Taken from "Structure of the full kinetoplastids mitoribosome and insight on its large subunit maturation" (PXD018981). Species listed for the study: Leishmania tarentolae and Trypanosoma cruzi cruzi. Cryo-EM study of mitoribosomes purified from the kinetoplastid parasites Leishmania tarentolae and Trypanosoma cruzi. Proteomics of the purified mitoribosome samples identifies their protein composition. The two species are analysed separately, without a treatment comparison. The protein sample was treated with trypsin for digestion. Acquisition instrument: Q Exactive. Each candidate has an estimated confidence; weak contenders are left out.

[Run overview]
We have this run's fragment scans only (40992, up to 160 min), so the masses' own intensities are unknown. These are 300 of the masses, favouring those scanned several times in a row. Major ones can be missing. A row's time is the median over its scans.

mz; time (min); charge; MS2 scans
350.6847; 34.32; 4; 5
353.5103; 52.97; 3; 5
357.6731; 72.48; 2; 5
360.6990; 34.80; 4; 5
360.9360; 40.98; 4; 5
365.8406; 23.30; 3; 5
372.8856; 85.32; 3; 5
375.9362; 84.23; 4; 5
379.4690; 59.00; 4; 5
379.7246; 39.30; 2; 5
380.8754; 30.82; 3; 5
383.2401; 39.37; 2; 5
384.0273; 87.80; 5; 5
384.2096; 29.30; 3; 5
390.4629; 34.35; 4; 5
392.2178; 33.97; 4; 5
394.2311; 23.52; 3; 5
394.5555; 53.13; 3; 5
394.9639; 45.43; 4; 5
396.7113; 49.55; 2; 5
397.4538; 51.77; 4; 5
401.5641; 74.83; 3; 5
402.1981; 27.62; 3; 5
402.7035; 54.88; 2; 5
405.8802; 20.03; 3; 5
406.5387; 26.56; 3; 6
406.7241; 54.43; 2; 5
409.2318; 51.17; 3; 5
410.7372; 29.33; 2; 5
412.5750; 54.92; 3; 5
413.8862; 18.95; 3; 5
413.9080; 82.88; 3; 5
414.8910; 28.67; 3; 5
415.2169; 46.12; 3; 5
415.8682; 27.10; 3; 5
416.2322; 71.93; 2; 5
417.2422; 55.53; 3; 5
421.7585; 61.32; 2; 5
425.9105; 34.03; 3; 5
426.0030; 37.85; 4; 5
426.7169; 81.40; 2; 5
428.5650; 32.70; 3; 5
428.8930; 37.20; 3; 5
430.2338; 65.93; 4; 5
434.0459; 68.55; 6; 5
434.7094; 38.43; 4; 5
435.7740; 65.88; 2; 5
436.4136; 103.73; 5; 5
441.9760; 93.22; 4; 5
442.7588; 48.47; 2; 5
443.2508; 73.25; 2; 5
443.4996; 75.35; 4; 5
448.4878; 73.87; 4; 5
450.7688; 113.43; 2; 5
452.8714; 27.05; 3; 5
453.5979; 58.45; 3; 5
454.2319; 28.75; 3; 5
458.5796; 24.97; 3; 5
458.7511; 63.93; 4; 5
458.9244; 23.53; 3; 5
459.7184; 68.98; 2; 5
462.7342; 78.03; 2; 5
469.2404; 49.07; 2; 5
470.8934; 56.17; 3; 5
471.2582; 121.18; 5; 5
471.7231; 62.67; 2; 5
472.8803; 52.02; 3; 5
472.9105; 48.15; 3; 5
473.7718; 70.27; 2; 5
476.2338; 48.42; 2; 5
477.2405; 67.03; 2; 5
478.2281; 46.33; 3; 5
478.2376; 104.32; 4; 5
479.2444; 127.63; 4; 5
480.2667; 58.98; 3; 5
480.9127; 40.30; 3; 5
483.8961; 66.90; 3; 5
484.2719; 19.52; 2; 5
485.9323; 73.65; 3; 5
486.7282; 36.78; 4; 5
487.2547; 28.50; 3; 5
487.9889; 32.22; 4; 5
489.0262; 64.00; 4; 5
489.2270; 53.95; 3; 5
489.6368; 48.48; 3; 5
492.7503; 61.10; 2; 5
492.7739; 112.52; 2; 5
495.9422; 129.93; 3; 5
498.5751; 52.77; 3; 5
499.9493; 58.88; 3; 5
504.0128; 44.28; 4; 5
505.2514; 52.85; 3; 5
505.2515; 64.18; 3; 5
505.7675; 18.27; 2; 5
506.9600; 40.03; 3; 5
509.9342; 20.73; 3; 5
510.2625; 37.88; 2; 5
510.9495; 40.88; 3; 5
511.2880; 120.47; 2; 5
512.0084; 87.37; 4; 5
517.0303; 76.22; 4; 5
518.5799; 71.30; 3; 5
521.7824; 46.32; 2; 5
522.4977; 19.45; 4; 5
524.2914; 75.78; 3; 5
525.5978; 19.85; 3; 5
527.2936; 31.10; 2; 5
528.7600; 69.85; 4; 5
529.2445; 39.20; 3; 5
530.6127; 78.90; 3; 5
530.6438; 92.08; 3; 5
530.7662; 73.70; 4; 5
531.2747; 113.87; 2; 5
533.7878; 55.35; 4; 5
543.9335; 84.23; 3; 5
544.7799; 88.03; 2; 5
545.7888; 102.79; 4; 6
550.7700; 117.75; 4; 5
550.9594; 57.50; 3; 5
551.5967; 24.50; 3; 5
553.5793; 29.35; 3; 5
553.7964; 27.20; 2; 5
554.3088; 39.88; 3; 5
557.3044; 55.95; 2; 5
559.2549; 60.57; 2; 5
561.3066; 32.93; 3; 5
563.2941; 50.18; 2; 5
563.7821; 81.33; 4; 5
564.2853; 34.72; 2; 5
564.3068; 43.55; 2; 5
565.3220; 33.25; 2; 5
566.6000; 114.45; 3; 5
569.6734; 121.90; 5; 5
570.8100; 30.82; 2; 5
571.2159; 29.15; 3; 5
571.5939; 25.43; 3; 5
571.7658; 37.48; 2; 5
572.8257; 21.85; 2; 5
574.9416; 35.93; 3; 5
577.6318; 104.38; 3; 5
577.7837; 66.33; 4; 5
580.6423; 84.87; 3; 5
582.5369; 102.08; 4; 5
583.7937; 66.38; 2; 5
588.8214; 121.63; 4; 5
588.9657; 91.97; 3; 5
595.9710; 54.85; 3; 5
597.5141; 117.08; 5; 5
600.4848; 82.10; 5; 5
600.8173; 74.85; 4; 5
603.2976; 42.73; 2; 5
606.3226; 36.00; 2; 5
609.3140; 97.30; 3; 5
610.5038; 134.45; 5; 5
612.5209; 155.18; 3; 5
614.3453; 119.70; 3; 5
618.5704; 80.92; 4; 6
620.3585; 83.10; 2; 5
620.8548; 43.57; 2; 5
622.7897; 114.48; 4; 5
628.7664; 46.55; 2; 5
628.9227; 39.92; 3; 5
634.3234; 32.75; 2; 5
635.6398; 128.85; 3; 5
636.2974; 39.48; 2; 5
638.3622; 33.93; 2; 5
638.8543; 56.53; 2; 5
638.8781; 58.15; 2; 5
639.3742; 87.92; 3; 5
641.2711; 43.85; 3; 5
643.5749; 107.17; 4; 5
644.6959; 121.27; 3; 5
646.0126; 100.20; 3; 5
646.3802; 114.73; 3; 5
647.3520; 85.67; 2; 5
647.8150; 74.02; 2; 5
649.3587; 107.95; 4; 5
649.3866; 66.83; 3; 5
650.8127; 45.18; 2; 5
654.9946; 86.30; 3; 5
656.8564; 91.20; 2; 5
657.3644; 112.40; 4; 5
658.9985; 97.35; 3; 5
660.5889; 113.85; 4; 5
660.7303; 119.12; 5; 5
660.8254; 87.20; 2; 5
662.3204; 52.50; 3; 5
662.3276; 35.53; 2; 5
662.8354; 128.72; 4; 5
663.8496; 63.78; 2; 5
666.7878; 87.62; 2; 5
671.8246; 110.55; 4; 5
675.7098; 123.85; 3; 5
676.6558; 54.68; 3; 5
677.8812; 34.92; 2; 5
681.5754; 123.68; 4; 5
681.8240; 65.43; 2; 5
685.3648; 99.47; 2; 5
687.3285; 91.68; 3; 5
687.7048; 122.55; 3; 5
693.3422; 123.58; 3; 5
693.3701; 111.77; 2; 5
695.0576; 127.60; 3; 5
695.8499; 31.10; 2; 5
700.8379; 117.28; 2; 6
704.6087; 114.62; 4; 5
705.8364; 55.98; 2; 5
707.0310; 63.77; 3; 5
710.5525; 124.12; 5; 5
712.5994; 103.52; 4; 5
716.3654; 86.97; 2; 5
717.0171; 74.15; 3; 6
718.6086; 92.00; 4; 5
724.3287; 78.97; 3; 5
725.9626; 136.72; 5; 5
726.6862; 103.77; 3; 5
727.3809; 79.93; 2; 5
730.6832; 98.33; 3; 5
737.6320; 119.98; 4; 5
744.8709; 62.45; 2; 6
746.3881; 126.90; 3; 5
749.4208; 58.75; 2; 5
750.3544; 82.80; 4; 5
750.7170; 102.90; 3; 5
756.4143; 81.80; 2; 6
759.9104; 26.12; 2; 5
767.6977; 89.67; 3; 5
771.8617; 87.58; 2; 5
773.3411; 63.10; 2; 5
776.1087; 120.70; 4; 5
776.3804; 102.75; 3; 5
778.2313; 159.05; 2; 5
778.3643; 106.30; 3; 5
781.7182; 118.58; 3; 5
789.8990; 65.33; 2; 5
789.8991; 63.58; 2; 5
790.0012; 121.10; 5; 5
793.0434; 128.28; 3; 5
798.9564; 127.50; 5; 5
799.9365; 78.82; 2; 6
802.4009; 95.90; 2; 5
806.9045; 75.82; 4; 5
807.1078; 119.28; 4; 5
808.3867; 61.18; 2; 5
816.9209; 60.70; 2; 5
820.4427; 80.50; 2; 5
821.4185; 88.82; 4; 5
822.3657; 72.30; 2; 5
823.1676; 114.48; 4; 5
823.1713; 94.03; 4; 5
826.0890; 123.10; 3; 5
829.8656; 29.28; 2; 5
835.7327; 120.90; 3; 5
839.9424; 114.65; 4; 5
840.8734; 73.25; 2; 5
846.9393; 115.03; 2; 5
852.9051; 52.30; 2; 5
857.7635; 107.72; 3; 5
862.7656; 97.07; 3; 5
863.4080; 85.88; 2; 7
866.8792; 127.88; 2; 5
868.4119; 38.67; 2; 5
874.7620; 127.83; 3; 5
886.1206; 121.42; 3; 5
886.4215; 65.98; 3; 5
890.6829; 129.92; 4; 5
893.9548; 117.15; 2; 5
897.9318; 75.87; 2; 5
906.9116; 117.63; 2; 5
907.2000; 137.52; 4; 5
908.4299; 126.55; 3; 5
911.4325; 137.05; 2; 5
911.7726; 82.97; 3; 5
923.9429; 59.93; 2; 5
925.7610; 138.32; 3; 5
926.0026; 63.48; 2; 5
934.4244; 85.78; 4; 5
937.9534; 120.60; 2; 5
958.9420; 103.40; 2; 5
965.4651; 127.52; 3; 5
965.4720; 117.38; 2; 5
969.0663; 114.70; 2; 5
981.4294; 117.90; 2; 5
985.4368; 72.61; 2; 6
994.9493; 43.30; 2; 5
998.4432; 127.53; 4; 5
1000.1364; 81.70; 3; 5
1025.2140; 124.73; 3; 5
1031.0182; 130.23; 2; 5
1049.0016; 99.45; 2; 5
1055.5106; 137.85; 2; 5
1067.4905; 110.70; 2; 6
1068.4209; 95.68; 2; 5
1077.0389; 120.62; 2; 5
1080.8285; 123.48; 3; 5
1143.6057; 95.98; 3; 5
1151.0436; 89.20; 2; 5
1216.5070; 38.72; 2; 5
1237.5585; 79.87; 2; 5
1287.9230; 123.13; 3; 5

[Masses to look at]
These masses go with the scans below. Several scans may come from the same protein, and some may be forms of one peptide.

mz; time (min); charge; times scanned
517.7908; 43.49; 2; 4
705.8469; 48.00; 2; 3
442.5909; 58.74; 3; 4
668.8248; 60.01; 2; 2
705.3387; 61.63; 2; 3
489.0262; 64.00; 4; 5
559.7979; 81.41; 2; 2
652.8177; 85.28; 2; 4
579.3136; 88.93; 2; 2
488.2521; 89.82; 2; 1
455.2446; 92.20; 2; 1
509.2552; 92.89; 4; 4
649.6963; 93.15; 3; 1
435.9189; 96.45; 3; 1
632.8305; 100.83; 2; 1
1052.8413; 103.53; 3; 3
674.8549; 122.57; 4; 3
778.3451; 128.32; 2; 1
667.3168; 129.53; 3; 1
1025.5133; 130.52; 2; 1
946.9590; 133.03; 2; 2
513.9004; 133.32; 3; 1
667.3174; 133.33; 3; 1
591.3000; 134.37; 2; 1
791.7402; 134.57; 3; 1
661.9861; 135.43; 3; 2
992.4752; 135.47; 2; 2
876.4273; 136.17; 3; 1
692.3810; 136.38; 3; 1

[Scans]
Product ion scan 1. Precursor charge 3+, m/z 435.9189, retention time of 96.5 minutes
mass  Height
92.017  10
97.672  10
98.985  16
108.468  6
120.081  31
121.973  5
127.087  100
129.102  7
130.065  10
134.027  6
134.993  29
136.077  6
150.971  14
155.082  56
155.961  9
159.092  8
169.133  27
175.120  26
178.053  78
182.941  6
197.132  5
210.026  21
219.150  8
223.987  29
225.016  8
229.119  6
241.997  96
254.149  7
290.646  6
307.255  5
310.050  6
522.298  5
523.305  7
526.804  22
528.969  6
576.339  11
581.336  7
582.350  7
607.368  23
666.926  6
Matched peaks: 175.120 [y1+ +R], 526.804 [y8++], 576.339 [y9++ +V], 155.082 [b2+ +GP], 254.149 [b3+ +V], 607.368 [y5-NH3+], 127.087 [a2+], 159.092 [imm W]
Match: GPVEWLPRPVR - probable
From: Uncharacterized protein (LtaPh_3642500, A0A640KVA3)

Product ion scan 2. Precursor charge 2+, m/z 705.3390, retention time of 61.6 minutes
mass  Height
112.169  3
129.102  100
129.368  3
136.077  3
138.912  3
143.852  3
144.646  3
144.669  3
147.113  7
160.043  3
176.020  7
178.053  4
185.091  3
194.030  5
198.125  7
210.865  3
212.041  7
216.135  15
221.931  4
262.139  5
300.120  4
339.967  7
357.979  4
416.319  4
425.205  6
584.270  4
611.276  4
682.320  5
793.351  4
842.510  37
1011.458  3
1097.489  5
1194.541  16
Matched peaks: 147.113 [y1+ +K], 262.139 [y2+ +D], 425.205 [y3+ +Y], 611.276 [y4+ +W], 682.320 [y5+ +A], 1097.489 [y9+], 1194.541 [y10+ +P], 216.135 [b2+ +SK], 129.102 [y1-H2O+], 198.125 [b2-H2O+], 300.120 [internal PSD], 584.270 [internal PSDNVA], 136.077 [imm Y]
Match: SKPSDNVAWYDK - confident
From: Uncharacterized protein (LtaPh_3642500, A0A640KVA3)

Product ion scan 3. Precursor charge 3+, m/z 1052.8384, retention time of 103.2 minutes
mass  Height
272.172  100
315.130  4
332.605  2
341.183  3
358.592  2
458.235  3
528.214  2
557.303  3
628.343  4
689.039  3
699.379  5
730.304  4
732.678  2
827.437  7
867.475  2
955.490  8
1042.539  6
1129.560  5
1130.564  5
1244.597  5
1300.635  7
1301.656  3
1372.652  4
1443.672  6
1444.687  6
Matched peaks: 272.172 [y2+ +PR], 458.235 [y4+ +AD], 557.303 [y5+ +V], 628.343 [y6+ +A], 699.379 [y7+ +A], 827.437 [y9+ +GA], 955.490 [y11+ +GA], 1042.539 [y12+ +S], 1129.560 [y13+ +S], 1244.597 [y14+ +D], 1372.652 [y15+ +Q], 1443.672 [y16+ +A], 1300.635 [b14+], 341.183 [y7-H2O++], 730.304 [b9-H2O+], 315.130 [internal ANE], 1130.564 [y13+ isotope], 1444.687 [y16+ isotope]
Match: GTESGASASPDKIVANEVAQDSSGAGAAAVADPR - probable
From: Uncharacterized protein (LtaPh_1708400, A0A640KF08)

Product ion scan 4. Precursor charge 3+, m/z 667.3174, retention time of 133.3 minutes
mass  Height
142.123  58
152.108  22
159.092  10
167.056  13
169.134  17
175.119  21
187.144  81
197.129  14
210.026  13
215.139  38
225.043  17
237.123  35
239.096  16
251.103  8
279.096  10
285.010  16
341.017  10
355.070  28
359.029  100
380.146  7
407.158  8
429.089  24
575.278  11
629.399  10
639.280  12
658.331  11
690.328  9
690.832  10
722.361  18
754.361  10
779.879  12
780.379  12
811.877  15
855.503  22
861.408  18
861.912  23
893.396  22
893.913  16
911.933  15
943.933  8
Matched peaks: 175.119 [y1+ +R], 639.280 [y4+ +WMM(ox)], 690.328 [y10++], 754.361 [y11++ +Q], 811.877 [y12++ +D], 893.396 [y13++ +Y], 943.933 [y14++ +T], 215.139 [b2+ +LT], 575.278 [y4-CH4SO+], 658.331 [y10-CH4SO++], 722.361 [y11-CH4SO++], 779.879 [y12-CH4SO++], 861.408 [y13-CH4SO++], 911.933 [y14-CH4SO++], 197.129 [b2-H2O+], 187.144 [a2+], 380.146 [internal TYD], 407.158 [internal YDQ], 159.092 [imm W], 690.832 [y10++ isotope], 780.379 [y12-CH4SO++ isotope], 861.912 [y13-CH4SO++ isotope]
Match: LTYDQLDQLRDWMM(ox)R - possible; LTYDQLDQLRDWM(ox)MR - possible
Localization is not certain.
From: Uncharacterized protein (LtaPh_3642500, A0A640KVA3)

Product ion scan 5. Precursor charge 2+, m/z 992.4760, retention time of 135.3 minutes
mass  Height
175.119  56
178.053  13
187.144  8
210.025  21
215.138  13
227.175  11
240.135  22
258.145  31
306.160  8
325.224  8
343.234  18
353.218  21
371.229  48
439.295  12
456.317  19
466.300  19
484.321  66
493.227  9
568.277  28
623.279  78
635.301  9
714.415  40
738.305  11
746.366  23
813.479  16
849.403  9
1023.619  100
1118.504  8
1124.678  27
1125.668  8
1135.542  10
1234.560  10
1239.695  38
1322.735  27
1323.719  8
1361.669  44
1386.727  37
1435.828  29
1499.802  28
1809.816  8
Matched peaks: 175.119 [y1+ +R], 306.160 [y2+ +M], 623.279 [y4+ +WM], 738.305 [y5+ +D], 1135.542 [y8+ +QLR], 568.277 [y8++], 746.366 [y11++ +QLD], 215.138 [b2+ +LT], 493.227 [b4+ +YD], 849.403 [b7+ +QLD], 1361.669 [b11+], 1809.816 [b14+ +WMM], 1118.504 [y8-NH3+], 187.144 [a2+]
Match: LTYDQLDQLRDWMMR - confident
From: Uncharacterized protein (LtaPh_3642500, A0A640KVA3)
Probably mixed in: IGSLLLM(ox)DTPLVTEPLVR/2 at m/z 992.06, with 258.145 [b3+], 371.229 [b4+], 484.321 [y4+], 714.415 [y6+], 813.479 [y7+], 1023.619 [y9+], 1239.695 [y11+], 1386.727 [y12+], 1499.802 [b14+]

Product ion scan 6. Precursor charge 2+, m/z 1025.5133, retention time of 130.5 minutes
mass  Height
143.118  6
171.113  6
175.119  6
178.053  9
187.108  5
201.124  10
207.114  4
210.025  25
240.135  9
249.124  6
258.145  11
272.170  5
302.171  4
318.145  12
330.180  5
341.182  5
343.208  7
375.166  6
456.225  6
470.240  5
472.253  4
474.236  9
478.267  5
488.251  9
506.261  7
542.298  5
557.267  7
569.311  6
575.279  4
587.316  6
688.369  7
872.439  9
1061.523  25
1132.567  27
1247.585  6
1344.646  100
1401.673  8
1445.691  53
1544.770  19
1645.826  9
Matched peaks: 175.119 [y1+ +R], 272.170 [y2+ +P], 343.208 [y3+ +A], 472.253 [y4+ +E], 1061.523 [y9+], 1132.567 [y10+ +A], 1247.585 [y11+ +D], 1344.646 [y12+ +P], 1445.691 [y13+ +T], 1544.770 [y14+ +V], 1645.826 [y15+ +T], 171.113 [b2+ +GL], 258.145 [b3+ +S], 506.261 [b5+ +FT], 240.135 [b3-H2O+], 488.251 [b5-H2O+], 587.316 [b6-H2O+], 688.369 [b7-H2O+], 143.118 [a2+], 478.267 [a5+], 201.124 [internal LS], 249.124 [internal FT], 302.171 [internal TVT]
Match: GLSFTVTPDAPYSLEEAPR - confident
From: Uncharacterized protein (LtaPh_1708400, A0A640KF08)

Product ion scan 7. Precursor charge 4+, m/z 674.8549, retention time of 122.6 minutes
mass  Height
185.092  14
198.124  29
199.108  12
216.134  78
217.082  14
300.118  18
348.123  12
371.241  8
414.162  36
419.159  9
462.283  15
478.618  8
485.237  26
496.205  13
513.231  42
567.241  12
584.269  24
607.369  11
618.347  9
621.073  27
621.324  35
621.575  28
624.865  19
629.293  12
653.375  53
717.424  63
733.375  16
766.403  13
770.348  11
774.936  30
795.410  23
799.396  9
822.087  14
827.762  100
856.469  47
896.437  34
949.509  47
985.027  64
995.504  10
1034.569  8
Matched peaks: 371.241 [y3+ +PVR], 462.283 [y7++], 624.865 [y10++ +PVE], 653.375 [y11++ +G], 717.424 [y12++ +K], 478.618 [y12+++], 774.936 [y13++ +D], 856.469 [y14++ +Y], 949.509 [y15++ +W], 985.027 [y16++ +A], 1034.569 [y17++ +V], 766.403 [y19+++ +DN], 795.410 [y20+++ +S], 827.762 [y21+++ +P], 621.073 [y21++++], 216.134 [b2+ +SK], 629.293 [b6+], 799.396 [b8+ +VA], 607.369 [y5-NH3+], 198.124 [b2-H2O+], 199.108 [b2-NH3+], 185.092 [internal PS], 300.118 [internal PSD], 414.162 [internal PSDN], 513.231 [internal PSDNV], 584.269 [internal PSDNVA], 621.324 [y21++++ isotope], 621.575 [y21++++ 2nd isotope]
Match: SKPSDNVAWYDKGPVEWLPRPVR - confident
From: Uncharacterized protein (LtaPh_3642500, A0A640KVA3)

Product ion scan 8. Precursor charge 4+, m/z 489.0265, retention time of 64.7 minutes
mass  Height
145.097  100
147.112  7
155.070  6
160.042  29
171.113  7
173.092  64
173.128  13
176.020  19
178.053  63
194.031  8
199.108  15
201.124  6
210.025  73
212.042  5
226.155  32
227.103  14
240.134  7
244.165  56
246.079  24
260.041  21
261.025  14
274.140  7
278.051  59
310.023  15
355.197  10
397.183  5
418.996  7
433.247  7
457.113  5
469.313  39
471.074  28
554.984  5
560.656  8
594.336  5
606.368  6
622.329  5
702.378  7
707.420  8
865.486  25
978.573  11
Matched peaks: 147.112 [y1+ +K], 244.165 [y2+ +P], 469.313 [y4+ +PK], 606.368 [y5+ +H], 707.420 [y6+ +T], 865.486 [y8+ +GT], 433.247 [y8++], 978.573 [y9+ +L], 560.656 [y15+++], 594.336 [y16+++ +T], 173.092 [b2+ +TA], 274.140 [b3+ +T], 226.155 [y2-H2O+], 145.097 [a2+], 171.113 [internal LG], 173.128 [internal SI-CO], 199.108 [internal TP], 201.124 [internal SI], 227.103 [internal PE], 355.197 [internal PEK], 397.183 [internal GTTH], 702.378 [internal PEKFSI]
Match: TATPEKFSILGTTHPKPK - confident
From: Uncharacterized protein (LtaPh_3642500, A0A640KVA3)

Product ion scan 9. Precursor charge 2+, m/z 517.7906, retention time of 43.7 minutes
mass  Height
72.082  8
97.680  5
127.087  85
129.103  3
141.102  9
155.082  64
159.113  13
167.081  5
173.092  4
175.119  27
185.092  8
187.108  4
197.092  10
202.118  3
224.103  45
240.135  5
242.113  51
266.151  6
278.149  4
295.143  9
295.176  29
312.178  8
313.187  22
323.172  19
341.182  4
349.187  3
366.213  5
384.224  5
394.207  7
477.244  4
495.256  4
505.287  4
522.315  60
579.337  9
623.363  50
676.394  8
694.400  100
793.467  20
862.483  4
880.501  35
Matched peaks: 175.119 [y1+ +R], 312.178 [y2+ +H], 522.315 [y4+ +PL], 623.363 [y5+ +T], 694.400 [y6+ +A], 793.467 [y7+ +V], 880.501 [y8+ +S], 155.082 [b2+ +GP], 242.113 [b3+ +S], 341.182 [b4+ +V], 505.287 [y4-NH3+], 676.394 [y6-H2O+], 862.483 [y8-H2O+], 224.103 [b3-H2O+], 323.172 [b4-H2O+], 394.207 [b5-H2O+], 495.256 [b6-H2O+], 127.087 [a2+], 313.187 [a4+], 159.113 [internal SV-CO], 167.081 [internal PS-H2O], 173.092 [internal AT], 185.092 [internal PS], 187.108 [internal SV], 72.082 [imm V]
Match: GPSVATPLHR - confident
From: Uncharacterized protein (LtaPh_3642500, A0A640KVA3)

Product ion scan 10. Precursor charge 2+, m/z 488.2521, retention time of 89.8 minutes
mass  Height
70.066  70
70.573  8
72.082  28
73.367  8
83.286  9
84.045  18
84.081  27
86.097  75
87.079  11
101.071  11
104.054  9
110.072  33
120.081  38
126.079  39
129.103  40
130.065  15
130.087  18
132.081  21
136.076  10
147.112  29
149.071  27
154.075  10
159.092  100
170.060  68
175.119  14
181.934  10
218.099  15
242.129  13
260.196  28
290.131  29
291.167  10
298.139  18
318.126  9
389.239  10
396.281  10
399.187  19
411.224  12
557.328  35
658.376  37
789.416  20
Matched peaks: 147.112 [y1+ +K], 260.196 [y2+ +L], 389.239 [y3+ +E], 557.328 [y5+ +PA], 658.376 [y6+ +T], 789.416 [y7+ +M], 318.126 [b2+ +WM], 129.103 [y1-H2O+], 130.087 [y1-NH3+], 290.131 [a2+], 298.139 [internal PAE], 399.187 [internal TPAE], 411.224 [internal PAEL], 70.066 [imm P], 84.045 [imm E-H2O], 84.081 [imm K-NH3], 86.097 [imm L/I], 104.054 [imm M], 159.092 [imm W]
Match: WMTPAELK - confident
From: Uncharacterized protein (LtaPh_1708400, A0A640KF08)

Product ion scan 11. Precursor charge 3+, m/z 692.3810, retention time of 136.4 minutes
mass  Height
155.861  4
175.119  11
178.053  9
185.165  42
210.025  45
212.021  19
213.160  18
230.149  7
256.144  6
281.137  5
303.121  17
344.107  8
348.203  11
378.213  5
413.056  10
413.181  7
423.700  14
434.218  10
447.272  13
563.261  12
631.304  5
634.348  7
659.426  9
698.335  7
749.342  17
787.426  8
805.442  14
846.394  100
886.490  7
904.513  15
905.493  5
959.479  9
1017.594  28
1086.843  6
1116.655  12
Matched peaks: 175.119 [y1+ +R], 434.218 [y3+ +MQ], 563.261 [y4+ +E], 749.342 [y5+ +W], 846.394 [y6+ +P], 423.700 [y6++], 959.479 [y7+ +L], 213.160 [b2+ +IV], 659.426 [b6+], 1017.594 [b9+ +WTA], 1116.655 [b10+ +V], 185.165 [a2+], 348.203 [internal PLH], 413.181 [internal PWE], 447.272 [internal VPLH]
Match: IVPLHVWTAVLPWEMQR - confident
From: Uncharacterized protein (LtaPh_1708400, A0A640KF08)

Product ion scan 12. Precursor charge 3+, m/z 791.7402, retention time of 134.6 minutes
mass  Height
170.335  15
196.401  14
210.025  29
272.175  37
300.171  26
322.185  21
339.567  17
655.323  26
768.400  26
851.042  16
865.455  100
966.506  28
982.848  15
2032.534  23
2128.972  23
Matched peaks: 322.185 [y2+ +FR], 655.323 [y5+ +GFE], 768.400 [y6+ +I], 865.455 [y7+ +P], 966.506 [y8+ +T], 300.171 [b2+ +IW], 272.175 [a2+]
Match: IWNPPEHSTFVVTPIGFEFR - probable
From: Uncharacterized protein (LtaPh_2501300, A0A640KIQ6)

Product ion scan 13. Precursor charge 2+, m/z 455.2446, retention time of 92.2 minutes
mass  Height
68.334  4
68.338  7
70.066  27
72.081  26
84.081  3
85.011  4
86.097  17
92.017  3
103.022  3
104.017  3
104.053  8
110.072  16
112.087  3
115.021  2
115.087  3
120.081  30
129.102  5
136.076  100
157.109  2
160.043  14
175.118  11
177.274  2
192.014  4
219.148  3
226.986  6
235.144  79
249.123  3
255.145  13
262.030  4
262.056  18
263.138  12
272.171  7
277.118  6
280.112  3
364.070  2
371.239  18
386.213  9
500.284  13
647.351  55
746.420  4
Matched peaks: 175.118 [y1+ +R], 272.171 [y2+ +P], 371.239 [y3+ +V], 500.284 [y4+ +E], 647.351 [y5+ +F], 746.420 [y6+ +V], 263.138 [b2+ +YV], 157.109 [y1-H2O+], 255.145 [y2-NH3+], 235.144 [a2+], 249.123 [internal FE-CO], 277.118 [internal FE], 70.066 [imm P], 72.081 [imm V], 112.087 [imm R-NH3], 120.081 [imm F], 136.076 [imm Y]
Match: YVFEVPR - confident
From: Uncharacterized protein (LtaPh_1708400, A0A640KF08)

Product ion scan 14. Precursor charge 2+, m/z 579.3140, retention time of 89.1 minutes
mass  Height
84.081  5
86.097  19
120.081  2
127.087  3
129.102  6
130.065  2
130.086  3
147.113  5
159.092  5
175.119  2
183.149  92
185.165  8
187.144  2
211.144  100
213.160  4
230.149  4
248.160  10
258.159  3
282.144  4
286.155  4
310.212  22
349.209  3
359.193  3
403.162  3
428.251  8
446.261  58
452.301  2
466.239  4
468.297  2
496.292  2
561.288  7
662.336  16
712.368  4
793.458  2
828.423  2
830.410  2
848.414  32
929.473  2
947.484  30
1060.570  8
Matched peaks: none
Match: unknown

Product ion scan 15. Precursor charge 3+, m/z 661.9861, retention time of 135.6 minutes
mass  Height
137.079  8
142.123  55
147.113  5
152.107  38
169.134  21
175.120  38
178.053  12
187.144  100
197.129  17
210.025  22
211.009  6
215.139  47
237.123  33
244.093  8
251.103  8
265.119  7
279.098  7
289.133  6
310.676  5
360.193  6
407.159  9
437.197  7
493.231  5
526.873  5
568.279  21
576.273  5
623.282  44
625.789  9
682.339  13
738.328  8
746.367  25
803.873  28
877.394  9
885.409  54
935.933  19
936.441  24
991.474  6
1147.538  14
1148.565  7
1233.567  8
The same neutral mass as scan 5, in a different charge state and at about the same time. Shared peaks include that scan's b2+, b4+, y1+, y4+, y8++ and y11++.
Matched peaks: 175.120 [y1+ +R], 437.197 [y3+ +MM], 623.282 [y4+ +W], 568.279 [y8++], 625.789 [y9++ +D], 682.339 [y10++ +L], 746.367 [y11++ +Q], 803.873 [y12++ +D], 885.409 [y13++ +Y], 935.933 [y14++ +T], 215.139 [b2+ +LT], 493.231 [b4+ +YD], 289.133 [y2-NH3+], 877.394 [y6-NH3+], 1233.567 [y9-NH3+], 197.129 [b2-H2O+], 360.193 [b3-H2O+], 187.144 [a2+], 237.123 [internal TY-CO], 244.093 [internal DQ], 251.103 [internal YD-CO], 265.119 [internal TY], 279.098 [internal YD], 407.159 [internal YDQ], 936.441 [y14++ isotope]
Match: LTYDQLDQLRDWMMR - confident
From: Uncharacterized protein (LtaPh_3642500, A0A640KVA3)

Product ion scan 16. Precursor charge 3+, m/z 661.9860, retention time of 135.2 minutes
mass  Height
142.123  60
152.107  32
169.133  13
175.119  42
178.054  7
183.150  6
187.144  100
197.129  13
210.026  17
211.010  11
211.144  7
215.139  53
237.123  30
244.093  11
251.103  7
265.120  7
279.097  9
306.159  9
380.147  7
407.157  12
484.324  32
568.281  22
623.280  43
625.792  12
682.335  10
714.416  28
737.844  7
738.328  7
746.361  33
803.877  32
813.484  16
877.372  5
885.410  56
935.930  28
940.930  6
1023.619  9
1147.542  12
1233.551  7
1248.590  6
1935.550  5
Same precursor as scan 15 and at about the same time. Recurring here: scan 15's y4+, y8++, y9++, y10++, y11++, y12++, y13++ and y14++.
Matched peaks: 175.119 [y1+ +R], 306.159 [y2+ +M], 623.280 [y4+ +WM], 568.281 [y8++], 625.792 [y9++ +D], 682.335 [y10++ +L], 746.361 [y11++ +Q], 803.877 [y12++ +D], 885.410 [y13++ +Y], 935.930 [y14++ +T], 215.139 [b2+ +LT], 1233.551 [y9-NH3+], 737.844 [y11-NH3++], 197.129 [b2-H2O+], 187.144 [a2+], 237.123 [internal TY-CO], 244.093 [internal DQ], 251.103 [internal YD-CO], 265.120 [internal TY], 279.097 [internal YD], 380.147 [internal TYD], 407.157 [internal YDQ]
Match: LTYDQLDQLRDWMMR - confident
From: Uncharacterized protein (LtaPh_3642500, A0A640KVA3)

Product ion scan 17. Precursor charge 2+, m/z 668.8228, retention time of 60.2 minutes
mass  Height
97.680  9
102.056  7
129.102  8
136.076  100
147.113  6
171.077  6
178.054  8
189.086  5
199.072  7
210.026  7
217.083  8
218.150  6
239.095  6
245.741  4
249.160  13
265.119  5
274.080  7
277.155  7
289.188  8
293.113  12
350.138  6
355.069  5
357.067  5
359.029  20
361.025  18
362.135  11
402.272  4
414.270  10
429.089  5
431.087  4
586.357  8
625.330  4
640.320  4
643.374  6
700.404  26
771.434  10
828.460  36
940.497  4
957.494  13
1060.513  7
Matched peaks: 147.113 [y1+ +K], 218.150 [y2+ +A], 289.188 [y3+ +A], 402.272 [y4+ +L], 586.357 [y6+ +PS], 643.374 [y7+ +G], 700.404 [y8+ +G], 771.434 [y9+ +A], 828.460 [y10+ +G], 957.494 [y11+ +E], 217.083 [b2+ +ES], 129.102 [y1-H2O+], 199.072 [b2-H2O+], 362.135 [b3-H2O+], 102.056 [a1+], 189.086 [a2+], 265.119 [internal YE-CO], 293.113 [internal YE], 350.138 [internal YEG], 136.076 [imm Y]
Match: ESYEGAGGPSLAAK - confident
From: Uncharacterized protein (LtaPh_1708400, A0A640KF08)

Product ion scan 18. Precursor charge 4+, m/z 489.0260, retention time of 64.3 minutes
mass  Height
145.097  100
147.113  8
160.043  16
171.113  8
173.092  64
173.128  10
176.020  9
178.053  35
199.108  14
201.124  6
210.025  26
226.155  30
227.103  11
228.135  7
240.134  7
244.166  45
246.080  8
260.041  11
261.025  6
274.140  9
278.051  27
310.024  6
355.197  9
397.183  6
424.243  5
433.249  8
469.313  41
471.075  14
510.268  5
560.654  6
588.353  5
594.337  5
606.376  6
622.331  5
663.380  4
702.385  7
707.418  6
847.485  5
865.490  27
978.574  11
The same precursor as scan 8 and at about the same time. Recurring here: scan 8's y4+, y5+, y6+, y8+, y8++, y9+, y15+++ and y16+++.
Matched peaks: 147.113 [y1+ +K], 244.166 [y2+ +P], 469.313 [y4+ +PK], 606.376 [y5+ +H], 707.418 [y6+ +T], 865.490 [y8+ +GT], 433.249 [y8++], 978.574 [y9+ +L], 663.380 [y12++ +FSI], 560.654 [y15+++ +PEK], 594.337 [y16+++ +T], 173.092 [b2+ +TA], 274.140 [b3+ +T], 226.155 [y2-H2O+], 847.485 [y8-H2O+], 424.243 [y8-H2O++], 145.097 [a2+], 171.113 [internal LG], 173.128 [internal SI-CO], 199.108 [internal TP], 201.124 [internal SI], 227.103 [internal PE], 355.197 [internal PEK], 397.183 [internal GTTH], 702.385 [internal PEKFSI]
Match: TATPEKFSILGTTHPKPK - confident
From: Uncharacterized protein (LtaPh_3642500, A0A640KVA3)

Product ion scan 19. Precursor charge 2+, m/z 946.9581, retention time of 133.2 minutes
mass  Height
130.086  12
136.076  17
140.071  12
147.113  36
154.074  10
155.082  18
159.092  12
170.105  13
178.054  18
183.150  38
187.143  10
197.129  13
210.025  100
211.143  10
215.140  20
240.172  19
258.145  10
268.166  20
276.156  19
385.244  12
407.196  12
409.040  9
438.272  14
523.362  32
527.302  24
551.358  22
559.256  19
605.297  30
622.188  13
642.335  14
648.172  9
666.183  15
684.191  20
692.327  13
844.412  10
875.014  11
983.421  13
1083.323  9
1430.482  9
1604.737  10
Matched peaks: none
Match: no peptide assigned

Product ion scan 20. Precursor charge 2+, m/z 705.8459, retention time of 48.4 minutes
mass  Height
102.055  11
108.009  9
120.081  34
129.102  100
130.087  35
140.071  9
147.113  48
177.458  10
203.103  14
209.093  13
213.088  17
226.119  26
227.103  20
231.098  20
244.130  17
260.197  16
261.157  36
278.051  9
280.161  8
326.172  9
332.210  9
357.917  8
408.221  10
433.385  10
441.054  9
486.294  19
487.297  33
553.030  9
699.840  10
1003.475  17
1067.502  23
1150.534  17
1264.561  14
Matched peaks: 147.113 [y1+ +K], 261.157 [y2+ +N], 408.221 [y3+ +F], 1067.502 [y9+], 231.098 [b2+ +ET], 1003.475 [b9+], 1150.534 [b10+ +F], 1264.561 [b11+ +N], 129.102 [y1-H2O+], 130.087 [y1-NH3+], 244.130 [y2-NH3+], 213.088 [b2-H2O+], 326.172 [b3-H2O+], 102.055 [a1+], 203.103 [a2+], 120.081 [imm F]
Match: ETISGRTEEFNK - probable
From: Uncharacterized protein (LtaPh_3642500, A0A640KVA3)

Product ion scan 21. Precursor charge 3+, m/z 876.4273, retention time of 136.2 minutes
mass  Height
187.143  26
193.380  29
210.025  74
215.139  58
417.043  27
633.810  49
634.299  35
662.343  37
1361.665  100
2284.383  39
Matched peaks: 662.343 [y6+], 633.810 [y10++], 215.139 [b2+ +LT], 1361.665 [b11+], 187.143 [a2+]
Match: LTYDQLDQLRDWMMRETISGR - possible
From: Uncharacterized protein (LtaPh_3642500, A0A640KVA3), if the peptide is right

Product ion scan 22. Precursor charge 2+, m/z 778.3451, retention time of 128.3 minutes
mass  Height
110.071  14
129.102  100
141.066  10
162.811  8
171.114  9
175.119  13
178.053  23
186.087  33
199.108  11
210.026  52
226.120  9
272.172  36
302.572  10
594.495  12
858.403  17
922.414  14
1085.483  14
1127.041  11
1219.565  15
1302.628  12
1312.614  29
Matched peaks: 175.119 [y1+ +R], 272.172 [y2+ +P], 922.414 [y6+], 1085.483 [y7+ +Y], 186.087 [b2+ +AN]
Match: ANSPTYWM(ox)WMPR - likely; ANSPTYWMWM(ox)PR - unlikely
Localization is not certain.
From: Uncharacterized protein (LtaPh_3642500, A0A640KVA3)

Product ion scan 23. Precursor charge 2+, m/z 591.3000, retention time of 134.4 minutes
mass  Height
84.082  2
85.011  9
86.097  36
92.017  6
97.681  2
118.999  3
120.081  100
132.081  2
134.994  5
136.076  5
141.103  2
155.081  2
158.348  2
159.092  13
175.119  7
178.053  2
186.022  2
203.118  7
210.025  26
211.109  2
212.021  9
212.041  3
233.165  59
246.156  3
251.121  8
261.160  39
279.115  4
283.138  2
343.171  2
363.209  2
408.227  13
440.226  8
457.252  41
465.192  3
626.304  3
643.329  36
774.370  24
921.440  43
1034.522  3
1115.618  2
Matched peaks: 175.119 [y1+ +R], 246.156 [y2+ +A], 457.252 [y4+ +PN], 643.329 [y5+ +W], 774.370 [y6+ +M], 921.440 [y7+ +F], 1034.522 [y8+ +L], 261.160 [b2+ +FL], 408.227 [b3+ +F], 343.171 [y3-NH3+], 440.226 [y4-NH3+], 626.304 [y5-NH3+], 233.165 [a2+], 251.121 [internal FM-CO], 279.115 [internal FM], 283.138 [internal PNA], 465.192 [internal FMW], 86.097 [imm L/I], 120.081 [imm F], 159.092 [imm W]
Match: FLFMWPNAR - confident
From: methylcrotonoyl-CoA carboxylase (C4B63_70g123, A0A2V2UX94, Trypanosoma cruzi)

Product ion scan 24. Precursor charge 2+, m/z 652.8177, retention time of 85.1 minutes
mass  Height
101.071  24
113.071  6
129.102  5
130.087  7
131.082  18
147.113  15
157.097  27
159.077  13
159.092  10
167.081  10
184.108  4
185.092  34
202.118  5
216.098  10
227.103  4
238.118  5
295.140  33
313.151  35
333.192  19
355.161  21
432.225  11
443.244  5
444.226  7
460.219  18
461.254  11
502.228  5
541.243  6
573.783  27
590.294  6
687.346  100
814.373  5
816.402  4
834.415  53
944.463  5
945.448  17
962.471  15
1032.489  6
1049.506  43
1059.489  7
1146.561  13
Matched peaks: 147.113 [y1+ +K], 333.192 [y2+ +W], 461.254 [y3+ +Q], 590.294 [y4+ +E], 687.346 [y5+ +P], 834.415 [y6+ +F], 962.471 [y7+ +Q], 1049.506 [y8+ +S], 1146.561 [y9+ +P], 573.783 [y9++], 159.077 [b2+ +AS], 129.102 [y1-H2O+], 130.087 [y1-NH3+], 443.244 [y3-H2O+], 444.226 [y3-NH3+], 816.402 [y6-H2O+], 944.463 [y7-H2O+], 945.448 [y7-NH3+], 238.118 [b3-H2O+], 131.082 [a2+], 157.097 [internal SP-CO], 167.081 [internal SP-H2O], 185.092 [internal SP], 216.098 [internal SQ], 227.103 [internal PE], 295.140 [internal PSQ-H2O], 313.151 [internal PSQ], 355.161 [internal PEQ], 460.219 [internal PSQF], 502.228 [internal QFPE], 541.243 [internal PEQW], 101.071 [imm Q], 159.092 [imm W]
Match: ASPSQFPEQWK - confident
From: Uncharacterized protein (LtaPh_3642500, A0A640KVA3)

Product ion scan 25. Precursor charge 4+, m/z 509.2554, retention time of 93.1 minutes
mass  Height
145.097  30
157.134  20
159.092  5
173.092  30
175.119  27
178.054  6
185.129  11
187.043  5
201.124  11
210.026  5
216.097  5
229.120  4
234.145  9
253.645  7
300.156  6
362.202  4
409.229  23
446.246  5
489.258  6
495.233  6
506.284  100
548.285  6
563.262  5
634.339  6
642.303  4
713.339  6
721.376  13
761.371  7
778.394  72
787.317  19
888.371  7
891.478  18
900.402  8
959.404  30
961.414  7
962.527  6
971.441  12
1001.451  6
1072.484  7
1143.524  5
Matched peaks: none
Match: no peptide assigned

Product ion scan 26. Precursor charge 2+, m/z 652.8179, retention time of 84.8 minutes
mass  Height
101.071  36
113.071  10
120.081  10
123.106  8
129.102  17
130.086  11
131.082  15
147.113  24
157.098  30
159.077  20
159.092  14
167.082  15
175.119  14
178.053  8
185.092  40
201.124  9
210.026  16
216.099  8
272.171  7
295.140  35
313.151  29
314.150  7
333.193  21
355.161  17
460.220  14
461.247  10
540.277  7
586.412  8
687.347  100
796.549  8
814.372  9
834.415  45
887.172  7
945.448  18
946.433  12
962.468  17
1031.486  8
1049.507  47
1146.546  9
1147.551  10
The same precursor as scan 24 and at about the same time. Recurring here: that scan's y1+, y2+, y3+, y5+, y6+, y7+, y8+ and y9+.
Matched peaks: 147.113 [y1+ +K], 333.193 [y2+ +W], 461.247 [y3+ +Q], 687.347 [y5+ +PE], 834.415 [y6+ +F], 962.468 [y7+ +Q], 1049.507 [y8+ +S], 1146.546 [y9+ +P], 159.077 [b2+ +AS], 129.102 [y1-H2O+], 130.086 [y1-NH3+], 945.448 [y7-NH3+], 1031.486 [y8-H2O+], 131.082 [a2+], 157.098 [internal SP-CO], 167.082 [internal SP-H2O], 185.092 [internal SP], 216.099 [internal SQ], 295.140 [internal PSQ-H2O], 313.151 [internal PSQ], 355.161 [internal PEQ], 460.220 [internal PSQF], 101.071 [imm Q], 120.081 [imm F], 159.092 [imm W], 1147.551 [y9+ isotope]
Match: ASPSQFPEQWK - confident
From: Uncharacterized protein (LtaPh_3642500, A0A640KVA3)

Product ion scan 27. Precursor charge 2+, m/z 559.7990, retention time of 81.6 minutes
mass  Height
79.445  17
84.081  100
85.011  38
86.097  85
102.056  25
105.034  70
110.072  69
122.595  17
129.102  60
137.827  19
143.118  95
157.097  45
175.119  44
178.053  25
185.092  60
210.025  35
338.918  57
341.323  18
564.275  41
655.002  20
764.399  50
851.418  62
Matched peaks: none
Match: unassigned

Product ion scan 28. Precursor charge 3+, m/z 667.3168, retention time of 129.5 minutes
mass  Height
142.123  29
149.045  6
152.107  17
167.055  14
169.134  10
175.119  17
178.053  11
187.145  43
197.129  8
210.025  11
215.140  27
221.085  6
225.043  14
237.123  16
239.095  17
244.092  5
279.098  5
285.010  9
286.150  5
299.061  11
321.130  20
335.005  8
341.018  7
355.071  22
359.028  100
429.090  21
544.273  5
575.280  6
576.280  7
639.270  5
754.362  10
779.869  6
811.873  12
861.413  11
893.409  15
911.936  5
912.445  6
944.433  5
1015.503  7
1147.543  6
Matched peaks: 175.119 [y1+ +R], 639.270 [y4+ +WMM(ox)], 576.280 [y8++], 754.362 [y11++ +QLD], 811.873 [y12++ +D], 893.409 [y13++ +Y], 215.140 [b2+ +LT], 575.280 [y4-CH4SO+], 861.413 [y13-CH4SO++], 197.129 [b2-H2O+], 187.145 [a2+]
Match: LTYDQLDQLRDWMM(ox)R - possible; LTYDQLDQLRDWM(ox)MR - possible
Localization is not certain.
From: Uncharacterized protein (LtaPh_3642500, A0A640KVA3)

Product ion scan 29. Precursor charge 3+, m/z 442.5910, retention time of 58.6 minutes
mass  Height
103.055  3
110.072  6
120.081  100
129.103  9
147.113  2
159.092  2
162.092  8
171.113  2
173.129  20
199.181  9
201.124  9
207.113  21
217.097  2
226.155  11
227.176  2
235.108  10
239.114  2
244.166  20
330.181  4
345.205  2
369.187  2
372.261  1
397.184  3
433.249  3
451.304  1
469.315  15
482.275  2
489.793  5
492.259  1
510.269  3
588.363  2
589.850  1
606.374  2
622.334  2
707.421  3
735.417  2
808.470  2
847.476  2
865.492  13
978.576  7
Relative to scan 18, this peptide measures about 627.32 Da lighter. The peaks in common include that scan's y1+, y2+, y4+, y5+, y6+, y8+, y8++ and y9+.
Matched peaks: 147.113 [y1+ +K], 244.166 [y2+ +P], 372.261 [y3+ +K], 469.315 [y4+ +P], 606.374 [y5+ +H], 707.421 [y6+ +T], 808.470 [y7+ +T], 865.492 [y8+ +G], 433.249 [y8++], 978.576 [y9+ +L], 489.793 [y9++], 589.850 [y11++ +SI], 235.108 [b2+ +FS], 129.103 [y1-H2O+], 226.155 [y2-H2O+], 451.304 [y4-H2O+], 345.205 [y6-H2O++], 847.476 [y8-H2O+], 217.097 [b2-H2O+], 330.181 [b3-H2O+], 207.113 [a2+], 171.113 [internal LG], 173.129 [internal SI-CO], 199.181 [internal IL-CO], 201.124 [internal SI], 227.176 [internal IL], 239.114 [internal TH], 397.184 [internal GTTH], 110.072 [imm H], 120.081 [imm F]
Match: FSILGTTHPKPK - confident
From: Uncharacterized protein (LtaPh_3642500, A0A640KVA3)

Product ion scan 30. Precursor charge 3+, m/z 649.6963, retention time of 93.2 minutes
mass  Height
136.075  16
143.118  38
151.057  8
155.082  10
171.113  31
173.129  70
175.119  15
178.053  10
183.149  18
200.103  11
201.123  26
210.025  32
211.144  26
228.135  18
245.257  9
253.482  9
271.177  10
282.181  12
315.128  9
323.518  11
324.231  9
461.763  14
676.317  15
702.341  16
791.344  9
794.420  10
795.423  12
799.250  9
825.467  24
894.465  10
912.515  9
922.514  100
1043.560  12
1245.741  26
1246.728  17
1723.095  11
Matched peaks: 825.467 [y6+], 922.514 [y7+ +P], 461.763 [y7++], 1245.741 [y10+ +PII], 171.113 [b2+ +VA], 228.135 [b3+ +G], 702.341 [b9+], 894.465 [b11-H2O+], 143.118 [a2+], 183.149 [internal PI-CO], 200.103 [internal AGA], 211.144 [internal PI], 282.181 [internal API], 324.231 [internal PII], 136.075 [imm Y]
Match: VAGAASSSAPIIPPYVYRK - probable
From: Uncharacterized protein (LtaPh_1708400, A0A640KF08)

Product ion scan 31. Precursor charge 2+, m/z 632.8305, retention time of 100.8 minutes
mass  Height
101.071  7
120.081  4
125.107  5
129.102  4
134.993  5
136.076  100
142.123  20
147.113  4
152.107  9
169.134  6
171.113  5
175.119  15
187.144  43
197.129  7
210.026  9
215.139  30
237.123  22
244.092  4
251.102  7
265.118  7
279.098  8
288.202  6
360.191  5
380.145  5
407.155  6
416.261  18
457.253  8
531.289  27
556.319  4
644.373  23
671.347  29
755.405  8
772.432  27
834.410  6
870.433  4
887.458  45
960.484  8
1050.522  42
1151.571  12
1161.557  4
Compared with scan 5, the neutral mass is about 719.29 Da lighter. Shared peaks include scan 5's b2+ and y1+. Shifted by that mass: that scan's y8+ to 416.261 (y3+ here).
Matched peaks: 175.119 [y1+ +R], 288.202 [y2+ +L], 416.261 [y3+ +Q], 531.289 [y4+ +D], 644.373 [y5+ +L], 772.432 [y6+ +Q], 887.458 [y7+ +D], 1050.522 [y8+ +Y], 1151.571 [y9+ +T], 215.139 [b2+ +LT], 755.405 [y6-NH3+], 870.433 [y7-NH3+], 197.129 [b2-H2O+], 360.191 [b3-H2O+], 187.144 [a2+], 237.123 [internal TY-CO], 244.092 [internal DQ], 251.102 [internal YD-CO], 265.118 [internal TY], 279.098 [internal YD], 380.145 [internal TYD], 407.155 [internal YDQ], 101.071 [imm Q], 136.076 [imm Y]
Match: LTYDQLDQLR - confident
From: Uncharacterized protein (LtaPh_3642500, A0A640KVA3)
Probably mixed in: RSAAAVDYTPTYFAAYK/3 at m/z 632.32, with 147.113 [y1+], 457.253 [b5+], 556.319 [b6+], 671.347 [b7+], 834.410 [b8+], 960.484 [y8+]

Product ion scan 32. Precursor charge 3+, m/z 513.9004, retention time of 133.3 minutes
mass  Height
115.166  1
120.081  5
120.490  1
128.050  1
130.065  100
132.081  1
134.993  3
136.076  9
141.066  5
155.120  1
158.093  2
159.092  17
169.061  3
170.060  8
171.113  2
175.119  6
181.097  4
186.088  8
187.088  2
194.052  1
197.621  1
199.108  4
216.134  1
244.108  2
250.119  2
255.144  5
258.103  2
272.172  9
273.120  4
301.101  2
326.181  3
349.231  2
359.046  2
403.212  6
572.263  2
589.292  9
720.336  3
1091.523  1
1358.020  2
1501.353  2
Matched peaks: 175.119 [y1+ +R], 272.172 [y2+ +P], 403.212 [y3+ +M], 589.292 [y4+ +W], 720.336 [y5+ +M], 186.088 [b2+ +AN], 273.120 [b3+ +S], 255.144 [y2-NH3+], 572.263 [y4-NH3+], 169.061 [b2-NH3+], 158.093 [a2+], 136.076 [imm Y], 159.092 [imm W]
Match: ANSPTYWMWMPR - confident
From: Uncharacterized protein (LtaPh_3642500, A0A640KVA3)

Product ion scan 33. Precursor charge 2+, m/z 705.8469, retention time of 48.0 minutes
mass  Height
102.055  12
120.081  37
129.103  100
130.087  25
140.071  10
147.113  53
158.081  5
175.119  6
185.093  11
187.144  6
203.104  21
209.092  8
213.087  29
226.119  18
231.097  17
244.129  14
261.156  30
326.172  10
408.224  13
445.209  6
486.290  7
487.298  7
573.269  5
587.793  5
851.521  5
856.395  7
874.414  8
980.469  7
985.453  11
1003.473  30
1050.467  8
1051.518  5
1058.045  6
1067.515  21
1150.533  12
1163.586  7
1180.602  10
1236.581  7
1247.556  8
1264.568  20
The same precursor as scan 20 and at about the same time. The peaks in common include scan 20's b2+, b9+, b10+, b11+, y1+, y2+, y3+ and y9+.
Matched peaks: 147.113 [y1+ +K], 261.156 [y2+ +N], 408.224 [y3+ +F], 980.469 [y8+], 1067.515 [y9+ +S], 1180.602 [y10+ +I], 231.097 [b2+ +ET], 874.414 [b8+], 1003.473 [b9+ +E], 1150.533 [b10+ +F], 1264.568 [b11+ +N], 129.103 [y1-H2O+], 130.087 [y1-NH3+], 244.129 [y2-NH3+], 1050.467 [y9-NH3+], 1163.586 [y10-NH3+], 213.087 [b2-H2O+], 326.172 [b3-H2O+], 985.453 [b9-H2O+], 1247.556 [b11-NH3+], 102.055 [a1+], 203.104 [a2+], 1236.581 [a11+], 120.081 [imm F]
Match: ETISGRTEEFNK - confident
From: Uncharacterized protein (LtaPh_3642500, A0A640KVA3)

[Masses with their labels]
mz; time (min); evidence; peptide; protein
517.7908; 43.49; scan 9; GPSVATPLHR; Uncharacterized protein (A0A640KVA3)
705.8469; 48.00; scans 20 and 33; ETISGRTEEFNK; Uncharacterized protein (A0A640KVA3)
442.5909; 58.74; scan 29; FSILGTTHPKPK; Uncharacterized protein (A0A640KVA3)
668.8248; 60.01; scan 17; ESYEGAGGPSLAAK; Uncharacterized protein (A0A640KF08)
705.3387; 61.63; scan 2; SKPSDNVAWYDK; Uncharacterized protein (A0A640KVA3)
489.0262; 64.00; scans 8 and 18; TATPEKFSILGTTHPKPK; Uncharacterized protein (A0A640KVA3)
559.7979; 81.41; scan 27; no label; -
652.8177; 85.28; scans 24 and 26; ASPSQFPEQWK; Uncharacterized protein (A0A640KVA3)
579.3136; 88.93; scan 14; no label; -
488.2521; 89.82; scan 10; WMTPAELK; Uncharacterized protein (A0A640KF08)
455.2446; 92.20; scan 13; YVFEVPR; Uncharacterized protein (A0A640KF08)
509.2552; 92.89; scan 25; no label; -
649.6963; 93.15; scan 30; VAGAASSSAPIIPPYVYRK; Uncharacterized protein (A0A640KF08)
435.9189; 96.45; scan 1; GPVEWLPRPVR; Uncharacterized protein (A0A640KVA3)
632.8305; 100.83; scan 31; LTYDQLDQLR; Uncharacterized protein (A0A640KVA3)
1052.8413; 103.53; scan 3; GTESGASASPDKIVANEVAQDSSGAGAAAVADPR; Uncharacterized protein (A0A640KF08)
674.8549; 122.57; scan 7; SKPSDNVAWYDKGPVEWLPRPVR; Uncharacterized protein (A0A640KVA3)
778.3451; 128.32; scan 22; ANSPTYWM(ox)WMPR (site uncertain); Uncharacterized protein (A0A640KVA3)
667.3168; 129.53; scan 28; LTYDQLDQLRDWMM(ox)R (site uncertain); Uncharacterized protein (A0A640KVA3)
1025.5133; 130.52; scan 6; GLSFTVTPDAPYSLEEAPR; Uncharacterized protein (A0A640KF08)
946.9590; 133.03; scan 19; no label; -
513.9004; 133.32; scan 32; ANSPTYWMWMPR; Uncharacterized protein (A0A640KVA3)
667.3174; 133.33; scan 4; LTYDQLDQLRDWMM(ox)R (site uncertain); Uncharacterized protein (A0A640KVA3)
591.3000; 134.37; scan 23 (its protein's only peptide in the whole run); FLFMWPNAR; methylcrotonoyl-CoA carboxylase (A0A2V2UX94) (rests on one peptide)
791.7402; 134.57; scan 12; IWNPPEHSTFVVTPIGFEFR; Uncharacterized protein (A0A640KIQ6)
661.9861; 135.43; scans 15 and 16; LTYDQLDQLRDWMMR; Uncharacterized protein (A0A640KVA3)
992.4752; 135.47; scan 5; LTYDQLDQLRDWMMR; Uncharacterized protein (A0A640KVA3)
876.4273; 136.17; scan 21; LTYDQLDQLRDWMMRETISGR (uncertain); Uncharacterized protein (A0A640KVA3), if the peptide is right
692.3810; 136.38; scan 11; IVPLHVWTAVLPWEMQR; Uncharacterized protein (A0A640KF08)

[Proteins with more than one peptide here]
- Scans 1, 2, 4, 5, 7, 8, 9, 15, 16, 18, 20, 22, 24, 26, 28, 29, 31, 32 and 33: 11 peptides of Uncharacterized protein (LtaPh_3642500, A0A640KVA3). These scans cover residues 9-26, 38-87 and 133-165 of its 184 residues. Scan 21 may belong here too.
- Scans 3, 6, 10, 11, 13, 17 and 30: 7 peptides of Uncharacterized protein (LtaPh_1708400, A0A640KF08). These scans cover residues 106-155, 173-206, 401-426 and 569-576 of its 807 residues.